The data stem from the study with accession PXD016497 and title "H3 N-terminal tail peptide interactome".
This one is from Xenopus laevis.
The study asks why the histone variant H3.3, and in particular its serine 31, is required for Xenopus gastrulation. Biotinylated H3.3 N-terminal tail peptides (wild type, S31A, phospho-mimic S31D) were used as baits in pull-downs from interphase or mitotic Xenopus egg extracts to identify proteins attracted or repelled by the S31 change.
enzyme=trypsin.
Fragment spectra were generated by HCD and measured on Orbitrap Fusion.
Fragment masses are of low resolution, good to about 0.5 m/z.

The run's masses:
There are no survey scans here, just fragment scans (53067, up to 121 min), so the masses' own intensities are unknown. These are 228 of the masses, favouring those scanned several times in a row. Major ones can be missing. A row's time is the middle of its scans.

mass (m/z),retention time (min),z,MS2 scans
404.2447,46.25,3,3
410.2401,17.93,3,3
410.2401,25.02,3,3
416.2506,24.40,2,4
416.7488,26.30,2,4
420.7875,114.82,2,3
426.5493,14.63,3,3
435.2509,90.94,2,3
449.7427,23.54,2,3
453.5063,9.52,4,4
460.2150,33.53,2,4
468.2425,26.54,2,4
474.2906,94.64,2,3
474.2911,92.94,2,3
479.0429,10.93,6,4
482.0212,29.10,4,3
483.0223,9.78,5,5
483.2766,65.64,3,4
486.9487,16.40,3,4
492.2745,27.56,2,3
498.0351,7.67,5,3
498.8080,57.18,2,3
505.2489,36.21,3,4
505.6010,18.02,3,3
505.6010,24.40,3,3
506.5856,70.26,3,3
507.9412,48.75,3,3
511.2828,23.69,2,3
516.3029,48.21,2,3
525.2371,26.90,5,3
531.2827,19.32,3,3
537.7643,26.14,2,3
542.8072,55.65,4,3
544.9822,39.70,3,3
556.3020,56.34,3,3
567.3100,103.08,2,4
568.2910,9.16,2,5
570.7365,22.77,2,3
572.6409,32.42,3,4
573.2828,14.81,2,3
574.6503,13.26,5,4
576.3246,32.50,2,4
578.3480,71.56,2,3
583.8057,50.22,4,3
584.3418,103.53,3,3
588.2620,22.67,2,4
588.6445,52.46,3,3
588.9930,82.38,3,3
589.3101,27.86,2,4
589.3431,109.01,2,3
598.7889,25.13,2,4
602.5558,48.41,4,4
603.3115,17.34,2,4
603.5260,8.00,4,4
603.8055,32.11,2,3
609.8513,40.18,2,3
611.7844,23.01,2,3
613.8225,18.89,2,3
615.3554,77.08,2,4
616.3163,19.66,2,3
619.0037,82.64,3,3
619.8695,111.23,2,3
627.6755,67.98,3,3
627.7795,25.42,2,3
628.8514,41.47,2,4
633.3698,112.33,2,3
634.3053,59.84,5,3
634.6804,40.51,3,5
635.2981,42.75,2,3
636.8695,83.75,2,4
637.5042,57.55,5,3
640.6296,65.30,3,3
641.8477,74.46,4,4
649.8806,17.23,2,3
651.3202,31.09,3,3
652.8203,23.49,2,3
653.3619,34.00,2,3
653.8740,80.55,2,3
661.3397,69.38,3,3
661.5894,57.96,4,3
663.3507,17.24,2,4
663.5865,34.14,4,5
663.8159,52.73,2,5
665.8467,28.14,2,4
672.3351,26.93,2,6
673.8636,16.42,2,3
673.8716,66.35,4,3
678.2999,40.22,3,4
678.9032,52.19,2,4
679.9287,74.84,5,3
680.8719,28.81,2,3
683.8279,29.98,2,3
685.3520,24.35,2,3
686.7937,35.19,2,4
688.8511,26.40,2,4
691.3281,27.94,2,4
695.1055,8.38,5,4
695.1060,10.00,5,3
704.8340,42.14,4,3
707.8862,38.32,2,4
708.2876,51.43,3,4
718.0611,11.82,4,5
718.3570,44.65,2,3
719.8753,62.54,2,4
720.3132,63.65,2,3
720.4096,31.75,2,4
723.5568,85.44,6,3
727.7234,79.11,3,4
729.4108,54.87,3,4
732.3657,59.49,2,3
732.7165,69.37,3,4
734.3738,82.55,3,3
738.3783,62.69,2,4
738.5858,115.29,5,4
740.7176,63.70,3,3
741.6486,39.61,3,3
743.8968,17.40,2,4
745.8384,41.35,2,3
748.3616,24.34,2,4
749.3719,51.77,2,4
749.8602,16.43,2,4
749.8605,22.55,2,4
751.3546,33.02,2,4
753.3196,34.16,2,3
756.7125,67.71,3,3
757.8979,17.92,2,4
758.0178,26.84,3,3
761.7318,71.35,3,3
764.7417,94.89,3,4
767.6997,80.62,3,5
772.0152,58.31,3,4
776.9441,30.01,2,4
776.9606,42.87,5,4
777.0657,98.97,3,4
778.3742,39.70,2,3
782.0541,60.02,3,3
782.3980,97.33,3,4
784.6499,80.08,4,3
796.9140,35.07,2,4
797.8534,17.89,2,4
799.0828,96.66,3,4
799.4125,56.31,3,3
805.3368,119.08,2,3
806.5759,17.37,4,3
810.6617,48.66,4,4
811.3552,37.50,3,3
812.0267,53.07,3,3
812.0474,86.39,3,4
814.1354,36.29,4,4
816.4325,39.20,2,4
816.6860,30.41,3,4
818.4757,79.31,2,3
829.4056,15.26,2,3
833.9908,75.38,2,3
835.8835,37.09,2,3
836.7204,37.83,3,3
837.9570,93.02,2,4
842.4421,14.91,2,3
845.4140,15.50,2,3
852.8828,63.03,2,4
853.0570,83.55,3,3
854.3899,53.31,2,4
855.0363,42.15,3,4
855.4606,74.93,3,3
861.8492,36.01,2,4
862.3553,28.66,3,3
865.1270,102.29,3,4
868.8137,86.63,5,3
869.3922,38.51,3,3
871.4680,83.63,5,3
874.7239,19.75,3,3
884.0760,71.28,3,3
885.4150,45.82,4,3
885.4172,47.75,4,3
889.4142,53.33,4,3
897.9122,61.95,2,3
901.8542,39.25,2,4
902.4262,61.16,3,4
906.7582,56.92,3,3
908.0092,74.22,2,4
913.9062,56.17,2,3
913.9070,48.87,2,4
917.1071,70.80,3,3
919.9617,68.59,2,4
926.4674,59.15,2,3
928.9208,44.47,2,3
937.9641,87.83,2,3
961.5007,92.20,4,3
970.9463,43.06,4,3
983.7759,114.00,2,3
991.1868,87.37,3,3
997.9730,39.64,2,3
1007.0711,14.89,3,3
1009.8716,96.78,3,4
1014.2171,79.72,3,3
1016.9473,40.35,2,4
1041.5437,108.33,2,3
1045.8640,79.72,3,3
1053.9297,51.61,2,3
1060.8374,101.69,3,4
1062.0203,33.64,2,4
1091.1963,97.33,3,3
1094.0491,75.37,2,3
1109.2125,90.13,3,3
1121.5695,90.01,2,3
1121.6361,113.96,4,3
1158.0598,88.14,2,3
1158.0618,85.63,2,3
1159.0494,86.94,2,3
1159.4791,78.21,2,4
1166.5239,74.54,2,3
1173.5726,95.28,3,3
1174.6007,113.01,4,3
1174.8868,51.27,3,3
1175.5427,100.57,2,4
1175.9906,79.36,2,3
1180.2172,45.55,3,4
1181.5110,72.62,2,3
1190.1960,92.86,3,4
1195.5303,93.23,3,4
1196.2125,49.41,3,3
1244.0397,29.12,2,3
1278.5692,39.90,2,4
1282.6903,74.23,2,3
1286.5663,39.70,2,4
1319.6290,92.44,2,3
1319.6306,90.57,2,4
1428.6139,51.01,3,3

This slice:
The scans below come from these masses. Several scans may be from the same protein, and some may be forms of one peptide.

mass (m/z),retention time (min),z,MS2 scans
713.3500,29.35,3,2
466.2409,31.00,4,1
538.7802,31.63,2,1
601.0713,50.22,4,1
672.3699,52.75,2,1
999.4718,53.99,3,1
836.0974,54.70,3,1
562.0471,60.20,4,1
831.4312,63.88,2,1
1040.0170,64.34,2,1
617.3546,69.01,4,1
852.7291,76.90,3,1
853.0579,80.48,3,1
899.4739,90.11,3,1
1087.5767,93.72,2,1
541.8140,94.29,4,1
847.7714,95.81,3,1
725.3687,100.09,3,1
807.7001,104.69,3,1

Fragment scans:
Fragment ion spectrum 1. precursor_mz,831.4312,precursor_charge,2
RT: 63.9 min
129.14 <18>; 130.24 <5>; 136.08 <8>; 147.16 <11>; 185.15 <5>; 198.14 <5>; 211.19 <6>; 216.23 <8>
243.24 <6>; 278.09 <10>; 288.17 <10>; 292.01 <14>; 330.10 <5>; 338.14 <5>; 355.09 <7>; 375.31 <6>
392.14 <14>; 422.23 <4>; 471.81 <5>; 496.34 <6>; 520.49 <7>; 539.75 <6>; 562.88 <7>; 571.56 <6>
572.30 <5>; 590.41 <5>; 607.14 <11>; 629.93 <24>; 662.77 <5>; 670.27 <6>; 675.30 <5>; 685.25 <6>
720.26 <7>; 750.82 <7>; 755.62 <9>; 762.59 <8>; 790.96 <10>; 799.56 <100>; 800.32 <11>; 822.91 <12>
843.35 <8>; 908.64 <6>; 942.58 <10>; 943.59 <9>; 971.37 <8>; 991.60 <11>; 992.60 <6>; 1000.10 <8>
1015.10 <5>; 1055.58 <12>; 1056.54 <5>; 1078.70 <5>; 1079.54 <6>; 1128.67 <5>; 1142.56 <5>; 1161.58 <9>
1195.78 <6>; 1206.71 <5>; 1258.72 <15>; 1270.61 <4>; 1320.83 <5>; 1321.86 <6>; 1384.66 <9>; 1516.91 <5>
Peptide: (ac)-MM(ox)GRPVLVLSQNMK
Est. probability: 0.70
Competing matches: (ac)-M(ox)MGRPVLVLSQNMK - 0.30
The doubt is over which residue is modified.
Fragment assignments (top candidate):
| m/z | ion |
|---|---|
| 147.16 | y1 |
| 278.09 | y2 |
| 392.14 | y3 |
| 607.14 | y5 |
| 720.26 | y6 |
| 1128.67 | y10 |
| 843.35 | b7 |
| 942.58 | b8 |
| 1055.58 | b9 |
| 1142.56 | b10 |
| 1270.61 | b11 |
| 1384.66 | b12 |
| 129.14 | y1-H2O |
| 1056.54 | b9 13C |

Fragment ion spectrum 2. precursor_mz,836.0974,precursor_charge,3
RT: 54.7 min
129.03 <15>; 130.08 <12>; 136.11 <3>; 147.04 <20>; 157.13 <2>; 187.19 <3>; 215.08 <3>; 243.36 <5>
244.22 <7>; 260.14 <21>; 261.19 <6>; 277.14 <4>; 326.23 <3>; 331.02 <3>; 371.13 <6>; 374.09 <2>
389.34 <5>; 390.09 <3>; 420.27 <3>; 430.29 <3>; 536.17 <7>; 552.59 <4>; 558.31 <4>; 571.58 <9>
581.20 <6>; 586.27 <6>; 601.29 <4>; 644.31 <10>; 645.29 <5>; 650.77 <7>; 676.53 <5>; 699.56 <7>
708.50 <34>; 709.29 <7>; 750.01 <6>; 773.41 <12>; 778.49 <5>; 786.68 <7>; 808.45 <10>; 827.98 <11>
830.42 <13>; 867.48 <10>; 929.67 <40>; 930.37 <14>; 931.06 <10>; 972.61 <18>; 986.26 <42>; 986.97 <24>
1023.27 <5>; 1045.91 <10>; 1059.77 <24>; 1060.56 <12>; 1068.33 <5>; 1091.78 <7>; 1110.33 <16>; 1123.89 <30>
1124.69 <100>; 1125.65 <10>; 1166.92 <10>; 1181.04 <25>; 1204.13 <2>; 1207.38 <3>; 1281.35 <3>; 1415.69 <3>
Peptide: IASRTDELREEDVGTGAGLFEIK
Est. probability: 0.99
Competing matches: n/a
Fragment assignments:
| m/z | ion |
|---|---|
| 147.04 | y1 |
| 260.14 | y2 |
| 536.17 | y4 |
| 867.48 | y16++ |
| 644.31 | b6 |
| 773.41 | b7 |
| 586.27 | b10++ |
| 650.77 | b11++ |
| 1415.69 | b12 |
| 708.50 | b12++ |
| 786.68 | b14++ |
| 929.67 | b18++ |
| 986.26 | b19++ |
| 1059.77 | b20++ |
| 1123.89 | b21++ |
| 1181.04 | b22++ |
| 129.03 | y1-H2O |
| 371.13 | y3-H2O |
| 827.98 | b15-H2O++ |
| 157.13 | a2 |
| 244.22 | a3 |
| 830.42 | p-H2O+++ |
| 645.29 | b6 13C |

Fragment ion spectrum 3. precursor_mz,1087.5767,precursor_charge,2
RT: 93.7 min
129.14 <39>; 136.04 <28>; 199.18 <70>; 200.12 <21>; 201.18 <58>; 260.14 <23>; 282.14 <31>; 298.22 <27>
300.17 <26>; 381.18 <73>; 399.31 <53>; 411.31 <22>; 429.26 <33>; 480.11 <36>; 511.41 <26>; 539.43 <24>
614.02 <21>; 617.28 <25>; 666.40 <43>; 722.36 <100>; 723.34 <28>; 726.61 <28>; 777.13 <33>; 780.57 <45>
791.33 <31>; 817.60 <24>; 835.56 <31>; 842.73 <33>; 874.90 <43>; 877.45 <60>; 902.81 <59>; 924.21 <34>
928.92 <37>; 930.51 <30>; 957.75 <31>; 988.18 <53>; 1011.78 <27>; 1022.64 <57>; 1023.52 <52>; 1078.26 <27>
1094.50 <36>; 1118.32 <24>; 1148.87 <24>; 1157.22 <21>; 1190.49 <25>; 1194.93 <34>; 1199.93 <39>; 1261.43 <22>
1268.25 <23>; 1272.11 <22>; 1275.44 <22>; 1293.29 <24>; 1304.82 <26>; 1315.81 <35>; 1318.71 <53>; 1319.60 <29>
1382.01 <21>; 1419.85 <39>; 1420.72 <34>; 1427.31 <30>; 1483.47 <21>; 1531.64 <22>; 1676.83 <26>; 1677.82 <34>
Peptide: VVVTVEQTEEELDTAASIIK
Est. probability: 0.90
Competing matches: n/a
Fragment assignments:
| m/z | ion |
|---|---|
| 260.14 | y2 |
| 1318.71 | y12 |
| 1419.85 | y13 |
| 1676.83 | y15 |
| 199.18 | b2 |
| 298.22 | b3 |
| 399.31 | b4 |
| 129.14 | y1-H2O |
| 381.18 | b4-H2O |
| 1319.60 | y12 13C |
| 1420.72 | y13 13C |
| 1677.82 | y15 13C |

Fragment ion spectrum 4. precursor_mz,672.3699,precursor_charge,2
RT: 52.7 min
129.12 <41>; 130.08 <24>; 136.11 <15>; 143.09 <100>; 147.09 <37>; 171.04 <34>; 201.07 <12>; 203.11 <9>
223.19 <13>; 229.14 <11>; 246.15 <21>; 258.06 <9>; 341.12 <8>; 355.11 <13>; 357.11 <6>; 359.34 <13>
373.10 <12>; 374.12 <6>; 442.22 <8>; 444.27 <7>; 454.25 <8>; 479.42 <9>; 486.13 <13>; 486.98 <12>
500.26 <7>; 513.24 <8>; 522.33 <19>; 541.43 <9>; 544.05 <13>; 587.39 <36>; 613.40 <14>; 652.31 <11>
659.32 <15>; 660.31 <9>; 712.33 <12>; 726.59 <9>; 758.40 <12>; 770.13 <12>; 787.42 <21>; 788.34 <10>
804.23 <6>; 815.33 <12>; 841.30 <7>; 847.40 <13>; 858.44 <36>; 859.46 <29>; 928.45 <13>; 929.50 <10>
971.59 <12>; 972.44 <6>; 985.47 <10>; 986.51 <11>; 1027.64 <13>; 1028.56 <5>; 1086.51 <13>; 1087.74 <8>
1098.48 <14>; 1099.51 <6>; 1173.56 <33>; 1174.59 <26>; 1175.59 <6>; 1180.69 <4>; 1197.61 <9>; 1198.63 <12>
Peptide: GISDLAQHYLVK
Est. probability: 0.99
Competing matches: n/a
Fragment assignments:
| m/z | ion |
|---|---|
| 147.09 | y1 |
| 246.15 | y2 |
| 359.34 | y3 |
| 522.33 | y4 |
| 659.32 | y5 |
| 787.42 | y6 |
| 858.44 | y7 |
| 971.59 | y8 |
| 1086.51 | y9 |
| 544.05 | y9++ |
| 1173.56 | y10 |
| 587.39 | y10++ |
| 171.04 | b2 |
| 258.06 | b3 |
| 373.10 | b4 |
| 486.13 | b5 |
| 985.47 | b9 |
| 1098.48 | b10 |
| 1197.61 | b11 |
| 129.12 | y1-H2O |
| 229.14 | y2-NH3 |
| 341.12 | y3-H2O |
| 841.30 | y7-NH3 |
| 355.11 | b4-H2O |
| 804.23 | b8-H2O |
| 1180.69 | b11-NH3 |
| 143.09 | a2 |
| 136.11 | Y immonium |
| 788.34 | y6 13C |
| 972.44 | y8 13C |
| 1099.51 | b10 13C |
| 1174.59 | y10 13C |

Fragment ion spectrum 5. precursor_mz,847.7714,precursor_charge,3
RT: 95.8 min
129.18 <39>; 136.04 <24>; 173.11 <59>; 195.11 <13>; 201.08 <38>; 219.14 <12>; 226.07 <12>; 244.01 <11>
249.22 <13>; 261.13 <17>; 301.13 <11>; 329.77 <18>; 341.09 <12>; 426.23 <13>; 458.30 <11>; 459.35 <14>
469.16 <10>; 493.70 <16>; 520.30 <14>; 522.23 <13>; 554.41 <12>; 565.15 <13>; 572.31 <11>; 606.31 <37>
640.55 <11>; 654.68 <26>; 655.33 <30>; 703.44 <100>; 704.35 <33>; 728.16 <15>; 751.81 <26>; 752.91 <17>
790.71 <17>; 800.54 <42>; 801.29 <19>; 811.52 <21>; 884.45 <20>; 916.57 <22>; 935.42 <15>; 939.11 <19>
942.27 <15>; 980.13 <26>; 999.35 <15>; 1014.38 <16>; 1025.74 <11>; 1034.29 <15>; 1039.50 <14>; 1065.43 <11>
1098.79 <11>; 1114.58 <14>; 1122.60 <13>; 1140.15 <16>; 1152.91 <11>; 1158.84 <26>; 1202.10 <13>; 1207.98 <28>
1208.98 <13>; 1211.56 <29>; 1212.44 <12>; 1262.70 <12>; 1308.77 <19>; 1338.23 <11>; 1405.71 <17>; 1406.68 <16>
Peptide: SLEEILSGIPPPPPPAMTNEAGAPR
Est. probability: 0.90
Competing matches: n/a
Fragment assignments:
| m/z | ion |
|---|---|
| 1114.58 | y11 |
| 1211.56 | y12 |
| 606.31 | y12++ |
| 654.68 | y13++ |
| 1405.71 | y14 |
| 703.44 | y14++ |
| 751.81 | y15++ |
| 800.54 | y16++ |
| 201.08 | b2 |
| 572.31 | b5 |
| 1039.50 | b10 |
| 173.11 | a2 |
| 1212.44 | y12 13C |
| 1406.68 | y14 13C |

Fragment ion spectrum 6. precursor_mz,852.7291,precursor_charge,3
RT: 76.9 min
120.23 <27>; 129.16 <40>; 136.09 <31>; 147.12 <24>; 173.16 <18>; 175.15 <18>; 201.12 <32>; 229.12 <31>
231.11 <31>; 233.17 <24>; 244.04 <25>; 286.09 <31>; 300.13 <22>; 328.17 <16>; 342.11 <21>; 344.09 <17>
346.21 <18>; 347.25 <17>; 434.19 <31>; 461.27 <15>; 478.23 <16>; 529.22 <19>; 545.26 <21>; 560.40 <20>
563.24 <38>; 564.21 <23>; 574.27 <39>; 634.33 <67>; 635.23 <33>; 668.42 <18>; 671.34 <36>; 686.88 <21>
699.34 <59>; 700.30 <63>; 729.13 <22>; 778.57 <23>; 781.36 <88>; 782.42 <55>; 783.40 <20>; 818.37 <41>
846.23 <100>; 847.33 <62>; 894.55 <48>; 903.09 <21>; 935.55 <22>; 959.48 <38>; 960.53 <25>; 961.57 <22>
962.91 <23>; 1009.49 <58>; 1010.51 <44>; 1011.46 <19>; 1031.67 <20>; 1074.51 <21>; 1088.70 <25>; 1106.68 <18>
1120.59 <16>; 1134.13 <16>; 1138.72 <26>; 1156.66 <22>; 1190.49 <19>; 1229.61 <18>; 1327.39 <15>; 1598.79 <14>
Peptide: ERENGLFLDDDDQDLFAESTVK
Est. probability: 0.99
Competing matches: n/a
Fragment assignments:
| m/z | ion |
|---|---|
| 147.12 | y1 |
| 434.19 | y4 |
| 563.24 | y5 |
| 634.33 | y6 |
| 781.36 | y7 |
| 894.55 | y8 |
| 1009.49 | y9 |
| 286.09 | b2 |
| 529.22 | b4 |
| 699.34 | b6 |
| 846.23 | b7 |
| 959.48 | b8 |
| 1074.51 | b9 |
| 129.16 | y1-H2O |
| 229.12 | y2-NH3 |
| 545.26 | y5-H2O |
| 1120.59 | y10-NH3 |
| 671.34 | a6 |
| 818.37 | a7 |
| 635.23 | y6 13C |
| 782.42 | y7 13C |
| 847.33 | b7 13C |
| 960.53 | b8 13C |
| 1010.51 | y9 13C |

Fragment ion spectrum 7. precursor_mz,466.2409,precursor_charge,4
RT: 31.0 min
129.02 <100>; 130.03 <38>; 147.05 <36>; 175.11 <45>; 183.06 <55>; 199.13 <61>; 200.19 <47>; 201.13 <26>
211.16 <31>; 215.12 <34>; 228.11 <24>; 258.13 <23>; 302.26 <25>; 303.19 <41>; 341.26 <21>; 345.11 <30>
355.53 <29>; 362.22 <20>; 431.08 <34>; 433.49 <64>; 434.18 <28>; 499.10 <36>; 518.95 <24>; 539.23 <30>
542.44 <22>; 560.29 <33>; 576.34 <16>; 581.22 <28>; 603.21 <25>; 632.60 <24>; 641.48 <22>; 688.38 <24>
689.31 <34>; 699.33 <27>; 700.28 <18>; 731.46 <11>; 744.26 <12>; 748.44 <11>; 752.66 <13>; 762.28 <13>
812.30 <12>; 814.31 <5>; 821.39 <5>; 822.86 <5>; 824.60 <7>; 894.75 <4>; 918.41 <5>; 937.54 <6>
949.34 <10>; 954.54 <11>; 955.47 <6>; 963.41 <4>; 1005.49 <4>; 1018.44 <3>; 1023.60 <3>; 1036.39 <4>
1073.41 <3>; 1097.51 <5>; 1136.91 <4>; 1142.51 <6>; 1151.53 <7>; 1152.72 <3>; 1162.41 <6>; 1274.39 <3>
Peptide: LNIEQIDSHIAEHQSK
Est. probability: 0.99
Competing matches: n/a
Fragment assignments:
| m/z | ion |
|---|---|
| 147.05 | y1 |
| 362.22 | y3 |
| 499.10 | y4 |
| 699.33 | y6 |
| 812.30 | y7 |
| 949.34 | y8 |
| 1036.39 | y9 |
| 518.95 | y9++ |
| 1151.53 | y10 |
| 576.34 | y10++ |
| 632.60 | y11++ |
| 228.11 | b2 |
| 341.26 | b3 |
| 129.02 | y1-H2O |
| 1018.44 | y9-H2O |
| 211.16 | b2-NH3 |
| 581.22 | b5-NH3 |
| 1152.72 | y10 13C |

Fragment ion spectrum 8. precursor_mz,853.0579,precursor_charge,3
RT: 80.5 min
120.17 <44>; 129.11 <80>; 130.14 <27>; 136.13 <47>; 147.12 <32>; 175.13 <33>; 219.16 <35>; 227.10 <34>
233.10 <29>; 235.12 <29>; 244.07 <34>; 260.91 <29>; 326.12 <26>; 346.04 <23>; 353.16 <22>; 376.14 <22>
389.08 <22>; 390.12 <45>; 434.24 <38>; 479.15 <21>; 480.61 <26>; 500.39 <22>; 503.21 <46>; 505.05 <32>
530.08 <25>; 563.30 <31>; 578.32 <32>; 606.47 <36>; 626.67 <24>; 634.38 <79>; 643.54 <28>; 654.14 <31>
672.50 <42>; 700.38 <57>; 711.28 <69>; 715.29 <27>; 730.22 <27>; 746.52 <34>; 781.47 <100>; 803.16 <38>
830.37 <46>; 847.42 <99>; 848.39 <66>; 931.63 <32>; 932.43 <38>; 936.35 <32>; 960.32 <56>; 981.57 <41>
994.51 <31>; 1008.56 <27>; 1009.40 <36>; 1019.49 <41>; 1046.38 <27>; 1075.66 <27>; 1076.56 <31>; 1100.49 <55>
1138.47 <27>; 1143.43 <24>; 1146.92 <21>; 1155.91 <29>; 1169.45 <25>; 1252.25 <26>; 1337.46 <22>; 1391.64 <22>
Compared with scan 6, the neutral mass is about 0.99 Da heavier. Recurring here: that scan's y1, y4, y5, y6, y7 and y9.
Peptide: EREN(deam)GLFLDDDDQDLFAESTVK
Est. probability: 0.90
Competing matches: n/a
Fragment assignments:
| m/z | ion |
|---|---|
| 147.12 | y1 |
| 434.24 | y4 |
| 563.30 | y5 |
| 634.38 | y6 |
| 781.47 | y7 |
| 1009.40 | y9 |
| 626.67 | y11++ |
| 700.38 | b6 |
| 1075.66 | b9 |
| 711.28 | b12++ |
| 129.11 | y1-H2O |
| 830.37 | b7-NH3 |
| 120.17 | F immonium |

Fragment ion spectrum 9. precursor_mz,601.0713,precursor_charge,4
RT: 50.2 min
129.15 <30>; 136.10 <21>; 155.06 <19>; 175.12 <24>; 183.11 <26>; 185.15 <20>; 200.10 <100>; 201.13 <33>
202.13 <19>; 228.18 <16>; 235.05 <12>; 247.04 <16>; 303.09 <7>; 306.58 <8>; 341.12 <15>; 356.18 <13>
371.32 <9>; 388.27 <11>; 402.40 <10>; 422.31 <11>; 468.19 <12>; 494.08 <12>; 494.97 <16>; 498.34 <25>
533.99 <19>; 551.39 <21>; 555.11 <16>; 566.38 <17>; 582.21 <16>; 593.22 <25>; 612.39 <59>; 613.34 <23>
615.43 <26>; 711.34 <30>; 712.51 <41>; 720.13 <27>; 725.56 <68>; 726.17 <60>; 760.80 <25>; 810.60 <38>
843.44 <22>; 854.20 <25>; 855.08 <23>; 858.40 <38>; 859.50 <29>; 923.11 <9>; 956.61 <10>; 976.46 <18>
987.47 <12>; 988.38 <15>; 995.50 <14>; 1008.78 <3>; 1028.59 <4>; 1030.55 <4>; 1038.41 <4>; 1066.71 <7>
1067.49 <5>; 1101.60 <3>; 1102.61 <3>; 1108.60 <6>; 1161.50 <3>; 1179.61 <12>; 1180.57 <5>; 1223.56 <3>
Peptide: NISNEHSPVDLEAHFVPLVKR
Est. probability: 0.99
Competing matches: n/a
Fragment assignments:
| m/z | ion |
|---|---|
| 175.12 | y1 |
| 303.09 | y2 |
| 402.40 | y3 |
| 612.39 | y5 |
| 711.34 | y6 |
| 356.18 | y6++ |
| 858.40 | y7 |
| 995.50 | y8 |
| 1066.71 | y9 |
| 533.99 | y9++ |
| 712.51 | y12++ |
| 810.60 | y14++ |
| 854.20 | y15++ |
| 615.43 | y16+++ |
| 987.47 | y17++ |
| 725.56 | y19+++ |
| 228.18 | b2 |
| 200.10 | a2 |
| 498.34 | y8++ or y4-NH3 |
| 613.34 | y5 13C |

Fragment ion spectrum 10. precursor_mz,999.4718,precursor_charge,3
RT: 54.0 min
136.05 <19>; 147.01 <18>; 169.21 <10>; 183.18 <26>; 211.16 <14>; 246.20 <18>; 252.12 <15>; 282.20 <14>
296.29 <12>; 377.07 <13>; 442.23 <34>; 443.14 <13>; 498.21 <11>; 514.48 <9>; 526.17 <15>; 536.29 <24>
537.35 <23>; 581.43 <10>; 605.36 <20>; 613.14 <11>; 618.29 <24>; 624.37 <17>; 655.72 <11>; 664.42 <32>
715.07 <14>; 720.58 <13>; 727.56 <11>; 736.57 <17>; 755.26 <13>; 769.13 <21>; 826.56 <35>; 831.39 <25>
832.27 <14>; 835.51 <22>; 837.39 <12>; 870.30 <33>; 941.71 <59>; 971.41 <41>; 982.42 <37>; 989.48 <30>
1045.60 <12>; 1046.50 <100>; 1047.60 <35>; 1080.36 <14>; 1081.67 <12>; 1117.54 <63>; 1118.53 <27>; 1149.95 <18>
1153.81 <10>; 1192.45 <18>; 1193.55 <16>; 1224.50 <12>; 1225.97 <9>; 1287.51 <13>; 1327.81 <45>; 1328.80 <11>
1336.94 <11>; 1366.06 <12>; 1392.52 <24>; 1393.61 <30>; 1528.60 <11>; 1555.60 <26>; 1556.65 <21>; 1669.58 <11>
Peptide: AGEMHPLTDQSGSENDPLAGGTGGVIQTTR
Est. probability: 0.90
Competing matches: n/a
Fragment assignments:
| m/z | ion |
|---|---|
| 377.07 | y3 |
| 618.29 | y5 |
| 831.39 | y8 |
| 989.48 | y10 |
| 1046.50 | y11 |
| 1117.54 | y12 |
| 1327.81 | y14 |
| 664.42 | y14++ |
| 870.30 | y26+++ |
| 526.17 | b5 |
| 837.39 | b8 |
| 1224.50 | b12 |
| 1669.58 | b16 |
| 835.51 | b16++ |
| 826.56 | b16-H2O++ |
| 498.21 | a5 |
| 1080.36 | b10 or y22++ |
| 832.27 | y8 13C |
| 1047.60 | y11 13C |
| 1118.53 | y12 13C |
| 1328.80 | y14 13C |

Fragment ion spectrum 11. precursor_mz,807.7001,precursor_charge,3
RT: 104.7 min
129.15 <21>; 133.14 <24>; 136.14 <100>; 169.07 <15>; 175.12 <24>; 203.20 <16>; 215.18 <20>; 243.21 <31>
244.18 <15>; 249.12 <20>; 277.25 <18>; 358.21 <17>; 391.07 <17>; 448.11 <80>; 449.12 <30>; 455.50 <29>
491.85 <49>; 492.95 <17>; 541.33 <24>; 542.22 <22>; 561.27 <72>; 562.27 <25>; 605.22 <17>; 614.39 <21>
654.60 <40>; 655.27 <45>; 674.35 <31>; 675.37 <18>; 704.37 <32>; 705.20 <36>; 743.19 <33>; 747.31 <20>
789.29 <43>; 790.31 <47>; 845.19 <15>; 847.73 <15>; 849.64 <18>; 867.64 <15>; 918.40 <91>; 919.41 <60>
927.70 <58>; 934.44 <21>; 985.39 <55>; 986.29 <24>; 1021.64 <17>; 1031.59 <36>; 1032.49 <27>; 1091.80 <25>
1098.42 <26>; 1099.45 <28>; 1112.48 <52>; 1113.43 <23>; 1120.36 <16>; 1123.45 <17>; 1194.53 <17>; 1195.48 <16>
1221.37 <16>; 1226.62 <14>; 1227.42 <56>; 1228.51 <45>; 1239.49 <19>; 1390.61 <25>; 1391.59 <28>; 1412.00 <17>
Peptide: GQTEHDEGMLEYLEDIIGSER
Est. probability: 0.99
Competing matches: n/a
Fragment assignments:
| m/z | ion |
|---|---|
| 175.12 | y1 |
| 391.07 | y3 |
| 448.11 | y4 |
| 561.27 | y5 |
| 674.35 | y6 |
| 789.29 | y7 |
| 918.40 | y8 |
| 1031.59 | y9 |
| 1194.53 | y10 |
| 277.25 | b5++ |
| 985.39 | b9 |
| 1098.42 | b10 |
| 1227.42 | b11 |
| 614.39 | b11++ |
| 1390.61 | b12 |
| 169.07 | b2-NH3 |
| 605.22 | b11-H2O++ |
| 136.14 | Y immonium |
| 449.12 | y4 13C |
| 562.27 | y5 13C |
| 675.37 | y6 13C |
| 919.41 | y8 13C |
| 986.29 | b9 13C |
| 1032.49 | y9 13C |
| 1195.48 | y10 13C |
| 1228.51 | b11 13C |

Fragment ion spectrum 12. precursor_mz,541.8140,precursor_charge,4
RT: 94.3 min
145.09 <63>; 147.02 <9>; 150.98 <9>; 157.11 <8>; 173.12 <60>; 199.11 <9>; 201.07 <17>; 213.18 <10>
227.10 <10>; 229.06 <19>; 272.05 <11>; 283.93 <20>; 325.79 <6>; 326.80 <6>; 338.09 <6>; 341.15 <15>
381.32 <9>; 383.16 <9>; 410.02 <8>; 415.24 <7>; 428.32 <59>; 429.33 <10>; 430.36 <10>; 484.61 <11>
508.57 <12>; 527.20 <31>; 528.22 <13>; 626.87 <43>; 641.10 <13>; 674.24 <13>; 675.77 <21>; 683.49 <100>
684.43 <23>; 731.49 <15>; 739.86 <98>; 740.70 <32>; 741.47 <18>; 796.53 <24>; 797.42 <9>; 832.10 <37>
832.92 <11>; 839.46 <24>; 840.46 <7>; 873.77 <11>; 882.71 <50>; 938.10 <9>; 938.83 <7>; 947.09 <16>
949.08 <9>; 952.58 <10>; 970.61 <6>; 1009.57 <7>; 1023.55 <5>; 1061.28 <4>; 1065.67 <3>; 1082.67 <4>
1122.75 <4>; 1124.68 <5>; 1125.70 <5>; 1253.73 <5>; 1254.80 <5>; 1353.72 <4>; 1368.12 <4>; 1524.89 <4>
Peptide: TAVETAILLLRIDDIVSGHK
Est. probability: 0.99
Competing matches: n/a
Fragment assignments:
| m/z | ion |
|---|---|
| 147.02 | y1 |
| 283.93 | y2 |
| 341.15 | y3 |
| 428.32 | y4 |
| 527.20 | y5 |
| 626.87 | y11++ |
| 683.49 | y12++ |
| 739.86 | y13++ |
| 796.53 | y14++ |
| 832.10 | y15++ |
| 882.71 | y16++ |
| 947.09 | y17++ |
| 173.12 | b2 |
| 272.05 | b3 |
| 201.07 | b4++ |
| 1524.89 | b14 |
| 1009.57 | b19++ |
| 938.10 | y17-H2O++ |
| 383.16 | b4-H2O |
| 145.09 | a2 |
| 429.33 | y4 13C |
| 528.22 | y5 13C |

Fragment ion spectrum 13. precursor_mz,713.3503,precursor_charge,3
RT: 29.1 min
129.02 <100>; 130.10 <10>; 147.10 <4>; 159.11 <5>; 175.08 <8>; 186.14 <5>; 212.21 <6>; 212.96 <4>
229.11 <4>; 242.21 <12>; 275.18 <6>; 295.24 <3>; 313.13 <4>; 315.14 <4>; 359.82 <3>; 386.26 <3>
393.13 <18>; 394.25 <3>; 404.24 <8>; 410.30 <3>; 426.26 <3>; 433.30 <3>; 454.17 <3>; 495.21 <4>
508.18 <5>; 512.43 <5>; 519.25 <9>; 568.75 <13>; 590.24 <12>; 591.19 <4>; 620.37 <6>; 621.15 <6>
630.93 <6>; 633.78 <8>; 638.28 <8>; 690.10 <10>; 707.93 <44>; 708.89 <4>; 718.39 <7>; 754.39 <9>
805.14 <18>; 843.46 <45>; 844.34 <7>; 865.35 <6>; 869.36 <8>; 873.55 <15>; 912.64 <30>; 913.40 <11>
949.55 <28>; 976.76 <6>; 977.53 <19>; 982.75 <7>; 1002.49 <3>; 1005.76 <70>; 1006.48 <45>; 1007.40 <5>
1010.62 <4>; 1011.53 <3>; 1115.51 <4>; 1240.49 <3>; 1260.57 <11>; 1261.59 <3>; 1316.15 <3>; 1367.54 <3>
Peptide: KGESQTEIEITREEDFAR
Est. probability: 0.99
Competing matches: n/a
Fragment assignments:
| m/z | ion |
|---|---|
| 175.08 | y1 |
| 393.13 | y3 |
| 508.18 | y4 |
| 568.75 | y9++ |
| 690.10 | y11++ |
| 754.39 | y12++ |
| 805.14 | y13++ |
| 912.64 | y15++ |
| 1005.76 | y17++ |
| 186.14 | b2 |
| 315.14 | b3 |
| 1002.49 | b9 |
| 1115.51 | b10 |
| 229.11 | y2-NH3 |
| 1006.48 | y8-NH3 |
| 873.55 | b15++ or b8 |
| 394.25 | y3 13C |
| 1007.40 | y8-NH3 13C |

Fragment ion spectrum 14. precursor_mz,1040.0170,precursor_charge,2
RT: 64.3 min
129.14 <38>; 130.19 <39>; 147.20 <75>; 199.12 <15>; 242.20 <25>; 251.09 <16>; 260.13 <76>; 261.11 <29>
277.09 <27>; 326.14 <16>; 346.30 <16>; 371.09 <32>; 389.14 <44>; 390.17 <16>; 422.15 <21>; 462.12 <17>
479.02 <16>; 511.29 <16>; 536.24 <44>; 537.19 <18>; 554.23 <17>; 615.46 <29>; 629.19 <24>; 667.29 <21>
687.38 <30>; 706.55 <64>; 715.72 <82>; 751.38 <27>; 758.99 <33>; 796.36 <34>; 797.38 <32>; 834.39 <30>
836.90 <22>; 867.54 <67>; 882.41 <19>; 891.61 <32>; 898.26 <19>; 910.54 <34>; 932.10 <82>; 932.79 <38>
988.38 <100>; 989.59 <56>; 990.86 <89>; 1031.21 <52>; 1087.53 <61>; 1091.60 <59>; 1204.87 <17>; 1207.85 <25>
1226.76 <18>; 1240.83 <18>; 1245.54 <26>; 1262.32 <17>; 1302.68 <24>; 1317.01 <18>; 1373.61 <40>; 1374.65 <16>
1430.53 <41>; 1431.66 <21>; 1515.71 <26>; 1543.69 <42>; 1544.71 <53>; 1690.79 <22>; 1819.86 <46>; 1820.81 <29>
Relative to scan 2, the neutral mass is about 427.25 Da lighter. Shared peaks include that scan's y1, y2, y4 and y16++. Shifted by that mass, divided by the ion's charge: scan 2's b7 to 346.30 (b3 here), b12 to 988.38 (b8 here), b18++ to 715.72 (b14++ here), b21++ to 910.54 (b17++ here).
Peptide: TDELREEDVGTGAGLFEIK
Est. probability: 0.99
Competing matches: n/a
Fragment assignments:
| m/z | ion |
|---|---|
| 147.20 | y1 |
| 260.13 | y2 |
| 389.14 | y3 |
| 536.24 | y4 |
| 706.55 | y6 |
| 834.39 | y8 |
| 1091.60 | y11 |
| 867.54 | y16++ |
| 932.10 | y17++ |
| 346.30 | b3 |
| 615.46 | b5 |
| 988.38 | b8 |
| 1087.53 | b9 |
| 1245.54 | b11 |
| 1302.68 | b12 |
| 1373.61 | b13 |
| 687.38 | b13++ |
| 1430.53 | b14 |
| 715.72 | b14++ |
| 1543.69 | b15 |
| 1690.79 | b16 |
| 1819.86 | b17 |
| 910.54 | b17++ |
| 129.14 | y1-H2O |
| 242.20 | y2-H2O |
| 199.12 | b2-H2O |
| 1515.71 | a15 |
| 1031.21 | p-H2O++ |
| 390.17 | y3 13C |
| 537.19 | y4 13C |
| 1374.65 | b13 13C |
| 1431.66 | b14 13C |
| 1820.81 | b17 13C |

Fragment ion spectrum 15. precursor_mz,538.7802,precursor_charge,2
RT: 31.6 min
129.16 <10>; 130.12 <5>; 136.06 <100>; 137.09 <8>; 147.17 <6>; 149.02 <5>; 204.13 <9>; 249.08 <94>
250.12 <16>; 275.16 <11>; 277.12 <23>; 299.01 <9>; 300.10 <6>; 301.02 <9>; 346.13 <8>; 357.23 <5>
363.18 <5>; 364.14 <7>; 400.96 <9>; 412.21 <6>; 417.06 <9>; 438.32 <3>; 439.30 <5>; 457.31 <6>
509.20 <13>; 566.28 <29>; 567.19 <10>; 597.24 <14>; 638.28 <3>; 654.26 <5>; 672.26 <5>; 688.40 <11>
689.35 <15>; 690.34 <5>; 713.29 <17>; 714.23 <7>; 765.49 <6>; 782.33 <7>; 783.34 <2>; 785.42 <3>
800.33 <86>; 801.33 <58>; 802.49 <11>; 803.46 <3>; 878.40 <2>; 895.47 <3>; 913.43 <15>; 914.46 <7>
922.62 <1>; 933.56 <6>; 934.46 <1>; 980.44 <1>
Peptide: YLSFGPHAGK
Est. probability: 0.99
Competing matches: n/a
Fragment assignments:
| m/z | ion |
|---|---|
| 147.17 | y1 |
| 204.13 | y2 |
| 275.16 | y3 |
| 412.21 | y4 |
| 509.20 | y5 |
| 566.28 | y6 |
| 713.29 | y7 |
| 357.23 | y7++ |
| 800.33 | y8 |
| 400.96 | y8++ |
| 913.43 | y9 |
| 457.31 | y9++ |
| 277.12 | b2 |
| 364.14 | b3 |
| 129.16 | y1-H2O |
| 782.33 | y8-H2O |
| 895.47 | y9-H2O |
| 346.13 | b3-H2O |
| 249.08 | a2 |
| 567.19 | y6 13C |
| 714.23 | y7 13C |
| 914.46 | y9 13C |

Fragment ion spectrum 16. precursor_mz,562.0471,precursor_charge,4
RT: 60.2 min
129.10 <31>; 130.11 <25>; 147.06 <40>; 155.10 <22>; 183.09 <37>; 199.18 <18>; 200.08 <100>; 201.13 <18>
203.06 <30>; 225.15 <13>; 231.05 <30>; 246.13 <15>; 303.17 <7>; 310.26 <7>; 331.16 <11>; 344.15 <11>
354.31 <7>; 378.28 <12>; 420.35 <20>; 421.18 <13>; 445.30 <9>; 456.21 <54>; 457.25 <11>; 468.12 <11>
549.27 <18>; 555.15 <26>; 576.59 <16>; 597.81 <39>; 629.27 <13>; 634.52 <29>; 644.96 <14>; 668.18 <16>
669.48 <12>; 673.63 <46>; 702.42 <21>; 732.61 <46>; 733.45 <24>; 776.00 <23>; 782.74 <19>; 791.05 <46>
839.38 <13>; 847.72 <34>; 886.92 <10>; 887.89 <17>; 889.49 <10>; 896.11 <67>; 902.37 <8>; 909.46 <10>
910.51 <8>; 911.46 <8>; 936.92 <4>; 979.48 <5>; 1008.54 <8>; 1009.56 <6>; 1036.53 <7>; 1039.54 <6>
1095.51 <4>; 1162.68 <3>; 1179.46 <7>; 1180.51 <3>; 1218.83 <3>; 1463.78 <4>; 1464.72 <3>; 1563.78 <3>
Relative to scan 9, this peptide measures about 156.10 Da lighter. Shifted by that mass: scan 9's y2 to 147.06 (y1 here), y3 to 246.13 (y2 here), y5 to 456.21 (y4 here), y6 to 555.15 (y5 here), y7 to 702.42 (y6 here).
Peptide: NISNEHSPVDLEAHFVPLVK
Est. probability: 0.99
Competing matches: n/a
Fragment assignments:
| m/z | ion |
|---|---|
| 147.06 | y1 |
| 246.13 | y2 |
| 456.21 | y4 |
| 555.15 | y5 |
| 702.42 | y6 |
| 839.38 | y7 |
| 420.35 | y7++ |
| 1039.54 | y9 |
| 576.59 | y10++ |
| 634.52 | y11++ |
| 1463.78 | y13 |
| 732.61 | y13++ |
| 776.00 | y14++ |
| 909.46 | y16++ |
| 673.63 | y18+++ |
| 668.18 | b12++ |
| 129.10 | y1-H2O |
| 200.08 | a2 |
| 886.92 | b16-NH3++ or b16-H2O++ |
| 457.25 | y4 13C |
| 1464.72 | y13 13C |

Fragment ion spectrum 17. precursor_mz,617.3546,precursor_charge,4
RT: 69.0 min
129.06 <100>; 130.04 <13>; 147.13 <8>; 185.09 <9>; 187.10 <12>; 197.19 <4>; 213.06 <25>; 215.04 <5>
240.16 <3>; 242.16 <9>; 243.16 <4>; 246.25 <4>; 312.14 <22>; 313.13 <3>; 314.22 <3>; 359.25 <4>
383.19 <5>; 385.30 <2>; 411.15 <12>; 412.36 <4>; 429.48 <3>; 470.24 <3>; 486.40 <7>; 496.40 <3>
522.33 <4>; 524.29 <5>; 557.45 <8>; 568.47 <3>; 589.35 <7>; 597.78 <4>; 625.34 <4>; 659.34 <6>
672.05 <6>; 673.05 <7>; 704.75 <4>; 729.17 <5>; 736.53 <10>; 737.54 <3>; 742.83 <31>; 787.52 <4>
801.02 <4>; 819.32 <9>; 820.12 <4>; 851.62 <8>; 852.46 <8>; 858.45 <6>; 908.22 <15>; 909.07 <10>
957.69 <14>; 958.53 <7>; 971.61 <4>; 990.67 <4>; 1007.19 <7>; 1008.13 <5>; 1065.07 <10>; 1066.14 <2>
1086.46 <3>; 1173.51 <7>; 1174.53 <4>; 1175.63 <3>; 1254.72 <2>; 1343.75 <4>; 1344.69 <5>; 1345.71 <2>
Against scan 4, this peptide measures about 1122.66 Da heavier. The peaks in common include that scan's y3, y4, y5, y6, y7, y8, y9 and y10.
Peptide: LKPDVVITEKGISDLAQHYLVK
Est. probability: 0.99
Competing matches: n/a
Fragment assignments:
| m/z | ion |
|---|---|
| 147.13 | y1 |
| 246.25 | y2 |
| 359.25 | y3 |
| 522.33 | y4 |
| 659.34 | y5 |
| 787.52 | y6 |
| 858.45 | y7 |
| 971.61 | y8 |
| 486.40 | y8++ |
| 1086.46 | y9 |
| 1173.51 | y10 |
| 1343.75 | y12 |
| 736.53 | y13++ |
| 801.02 | y14++ |
| 851.62 | y15++ |
| 908.22 | y16++ |
| 957.69 | y17++ |
| 1007.19 | y18++ |
| 1065.07 | y19++ |
| 742.83 | y20+++ |
| 242.16 | b2 |
| 383.19 | b7++ |
| 129.06 | y1-H2O |
| 1174.53 | y10 13C |

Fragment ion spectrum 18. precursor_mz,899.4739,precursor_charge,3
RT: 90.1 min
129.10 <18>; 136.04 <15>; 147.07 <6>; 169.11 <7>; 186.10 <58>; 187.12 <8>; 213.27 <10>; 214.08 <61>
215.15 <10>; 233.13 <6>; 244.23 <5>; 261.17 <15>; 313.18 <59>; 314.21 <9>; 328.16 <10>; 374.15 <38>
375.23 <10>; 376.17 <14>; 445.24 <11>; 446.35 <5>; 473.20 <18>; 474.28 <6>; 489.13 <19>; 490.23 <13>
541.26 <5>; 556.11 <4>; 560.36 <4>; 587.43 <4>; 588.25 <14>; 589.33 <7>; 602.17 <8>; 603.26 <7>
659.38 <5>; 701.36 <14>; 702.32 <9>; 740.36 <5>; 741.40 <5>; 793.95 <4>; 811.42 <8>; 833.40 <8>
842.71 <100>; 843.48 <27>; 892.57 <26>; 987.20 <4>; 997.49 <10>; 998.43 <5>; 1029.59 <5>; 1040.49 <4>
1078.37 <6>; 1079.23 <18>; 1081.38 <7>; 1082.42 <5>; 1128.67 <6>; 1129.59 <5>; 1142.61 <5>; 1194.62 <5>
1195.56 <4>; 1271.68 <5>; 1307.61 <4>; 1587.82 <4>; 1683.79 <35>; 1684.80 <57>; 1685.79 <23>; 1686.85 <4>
Peptide: NVVIDPYLVPGGGASEMSVAHILTEK
Est. probability: 0.99
Competing matches: n/a
Fragment assignments:
| m/z | ion |
|---|---|
| 147.07 | y1 |
| 490.23 | y4 |
| 740.36 | y6 |
| 811.42 | y7 |
| 997.49 | y9 |
| 1128.67 | y10 |
| 793.95 | y16++ |
| 1683.79 | y17 |
| 842.71 | y17++ |
| 1078.37 | y21++ |
| 214.08 | b2 |
| 313.18 | b3 |
| 541.26 | b5 |
| 129.10 | y1-H2O |
| 473.20 | y4-NH3 |
| 833.40 | y17-H2O++ |
| 186.10 | a2 |
| 136.04 | Y immonium |
| 474.28 | y4-NH3 13C |
| 998.43 | y9 13C |
| 1129.59 | y10 13C |

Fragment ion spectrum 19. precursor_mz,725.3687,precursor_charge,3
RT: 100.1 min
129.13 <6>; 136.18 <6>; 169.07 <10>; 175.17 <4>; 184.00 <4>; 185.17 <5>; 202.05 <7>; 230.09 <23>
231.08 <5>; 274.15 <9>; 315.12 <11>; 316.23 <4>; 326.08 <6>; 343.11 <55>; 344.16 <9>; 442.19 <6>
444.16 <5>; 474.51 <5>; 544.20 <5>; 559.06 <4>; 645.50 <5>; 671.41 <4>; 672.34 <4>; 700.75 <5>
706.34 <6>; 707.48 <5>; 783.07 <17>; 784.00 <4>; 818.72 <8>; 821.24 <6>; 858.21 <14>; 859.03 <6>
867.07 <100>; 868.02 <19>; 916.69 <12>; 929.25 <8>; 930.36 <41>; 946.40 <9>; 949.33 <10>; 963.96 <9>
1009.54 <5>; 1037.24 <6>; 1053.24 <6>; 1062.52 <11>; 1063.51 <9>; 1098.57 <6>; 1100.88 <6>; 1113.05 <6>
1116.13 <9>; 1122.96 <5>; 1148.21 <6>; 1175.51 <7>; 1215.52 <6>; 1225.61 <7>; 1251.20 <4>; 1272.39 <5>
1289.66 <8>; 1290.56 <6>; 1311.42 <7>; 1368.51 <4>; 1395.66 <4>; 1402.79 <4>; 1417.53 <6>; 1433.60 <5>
Peptide: NDLVPAFQNLLKDCEAEVR
Est. probability: 0.99
Competing matches: n/a
Fragment assignments:
| m/z | ion |
|---|---|
| 175.17 | y1 |
| 274.15 | y2 |
| 706.34 | y6 |
| 821.24 | y7 |
| 949.33 | y8 |
| 1062.52 | y9 |
| 1175.51 | y10 |
| 1289.66 | y11 |
| 645.50 | y11++ |
| 1417.53 | y12 |
| 783.07 | y13++ |
| 818.72 | y14++ |
| 867.07 | y15++ |
| 916.69 | y16++ |
| 230.09 | b2 |
| 343.11 | b3 |
| 442.19 | b4 |
| 1225.61 | b11 |
| 963.96 | y17-H2O++ |
| 326.08 | b3-NH3 |
| 315.12 | a3 |
| 858.21 | y15-H2O++ or y15-NH3++ |
| 1063.51 | y9 13C |
| 1290.56 | y11 13C |

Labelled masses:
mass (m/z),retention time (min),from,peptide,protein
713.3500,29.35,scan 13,KGESQTEIEITREEDFAR,cct3
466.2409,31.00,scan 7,LNIEQIDSHIAEHQSK,smc4
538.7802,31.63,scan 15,YLSFGPHAGK,Large ribosomal subunit protein eL14 (A0A1L8FWH1)
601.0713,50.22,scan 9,NISNEHSPVDLEAHFVPLVKR,Uncharacterized protein (A0A974CG04)
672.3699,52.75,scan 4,GISDLAQHYLVK,cct3
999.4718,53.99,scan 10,AGEMHPLTDQSGSENDPLAGGTGGVIQTTR,mideas.L
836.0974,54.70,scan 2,IASRTDELREEDVGTGAGLFEIK,cct3
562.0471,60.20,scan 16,NISNEHSPVDLEAHFVPLVK,Uncharacterized protein (A0A974CG04)
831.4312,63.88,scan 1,(ac)-MM(ox)GRPVLVLSQNMK (site uncertain),cct3
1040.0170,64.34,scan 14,TDELREEDVGTGAGLFEIK,cct3
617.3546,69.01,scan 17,LKPDVVITEKGISDLAQHYLVK,cct3
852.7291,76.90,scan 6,ERENGLFLDDDDQDLFAESTVK,snx1.L
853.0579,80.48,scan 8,EREN(deam)GLFLDDDDQDLFAESTVK,snx1.L
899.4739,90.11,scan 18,NVVIDPYLVPGGGASEMSVAHILTEK,cct3
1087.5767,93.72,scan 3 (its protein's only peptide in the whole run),VVVTVEQTEEELDTAASIIK,sptlc1.L (rests on one peptide)
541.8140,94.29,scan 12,TAVETAILLLRIDDIVSGHK,cct3
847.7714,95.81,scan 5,SLEEILSGIPPPPPPAMTNEAGAPR,smc4
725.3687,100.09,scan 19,NDLVPAFQNLLKDCEAEVR,Uncharacterized protein (A0A974CG04)
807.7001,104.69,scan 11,GQTEHDEGMLEYLEDIIGSER,smc4

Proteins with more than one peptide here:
- Scans 1, 2, 4, 12, 13, 14, 17 and 18: 8 peptides of T-complex protein 1 subunit gamma (cct3, P50143). These scans cover residues 1-14, 248-265, 284-305, 330-352, 399-424 and 507-526 of its 547 residues.
- Scans 5, 7 and 11: 3 peptides of Structural maintenance of chromosomes protein 4 (smc4, P50532). These scans cover residues 51-75, 236-256 and 1010-1025 of its 1290 residues.
- Scans 9, 16 and 19: 3 peptides of Uncharacterized protein (XELAEV_18035488mg, A0A974CG04). These scans cover residues 186-206 and 353-371 of its 661 residues.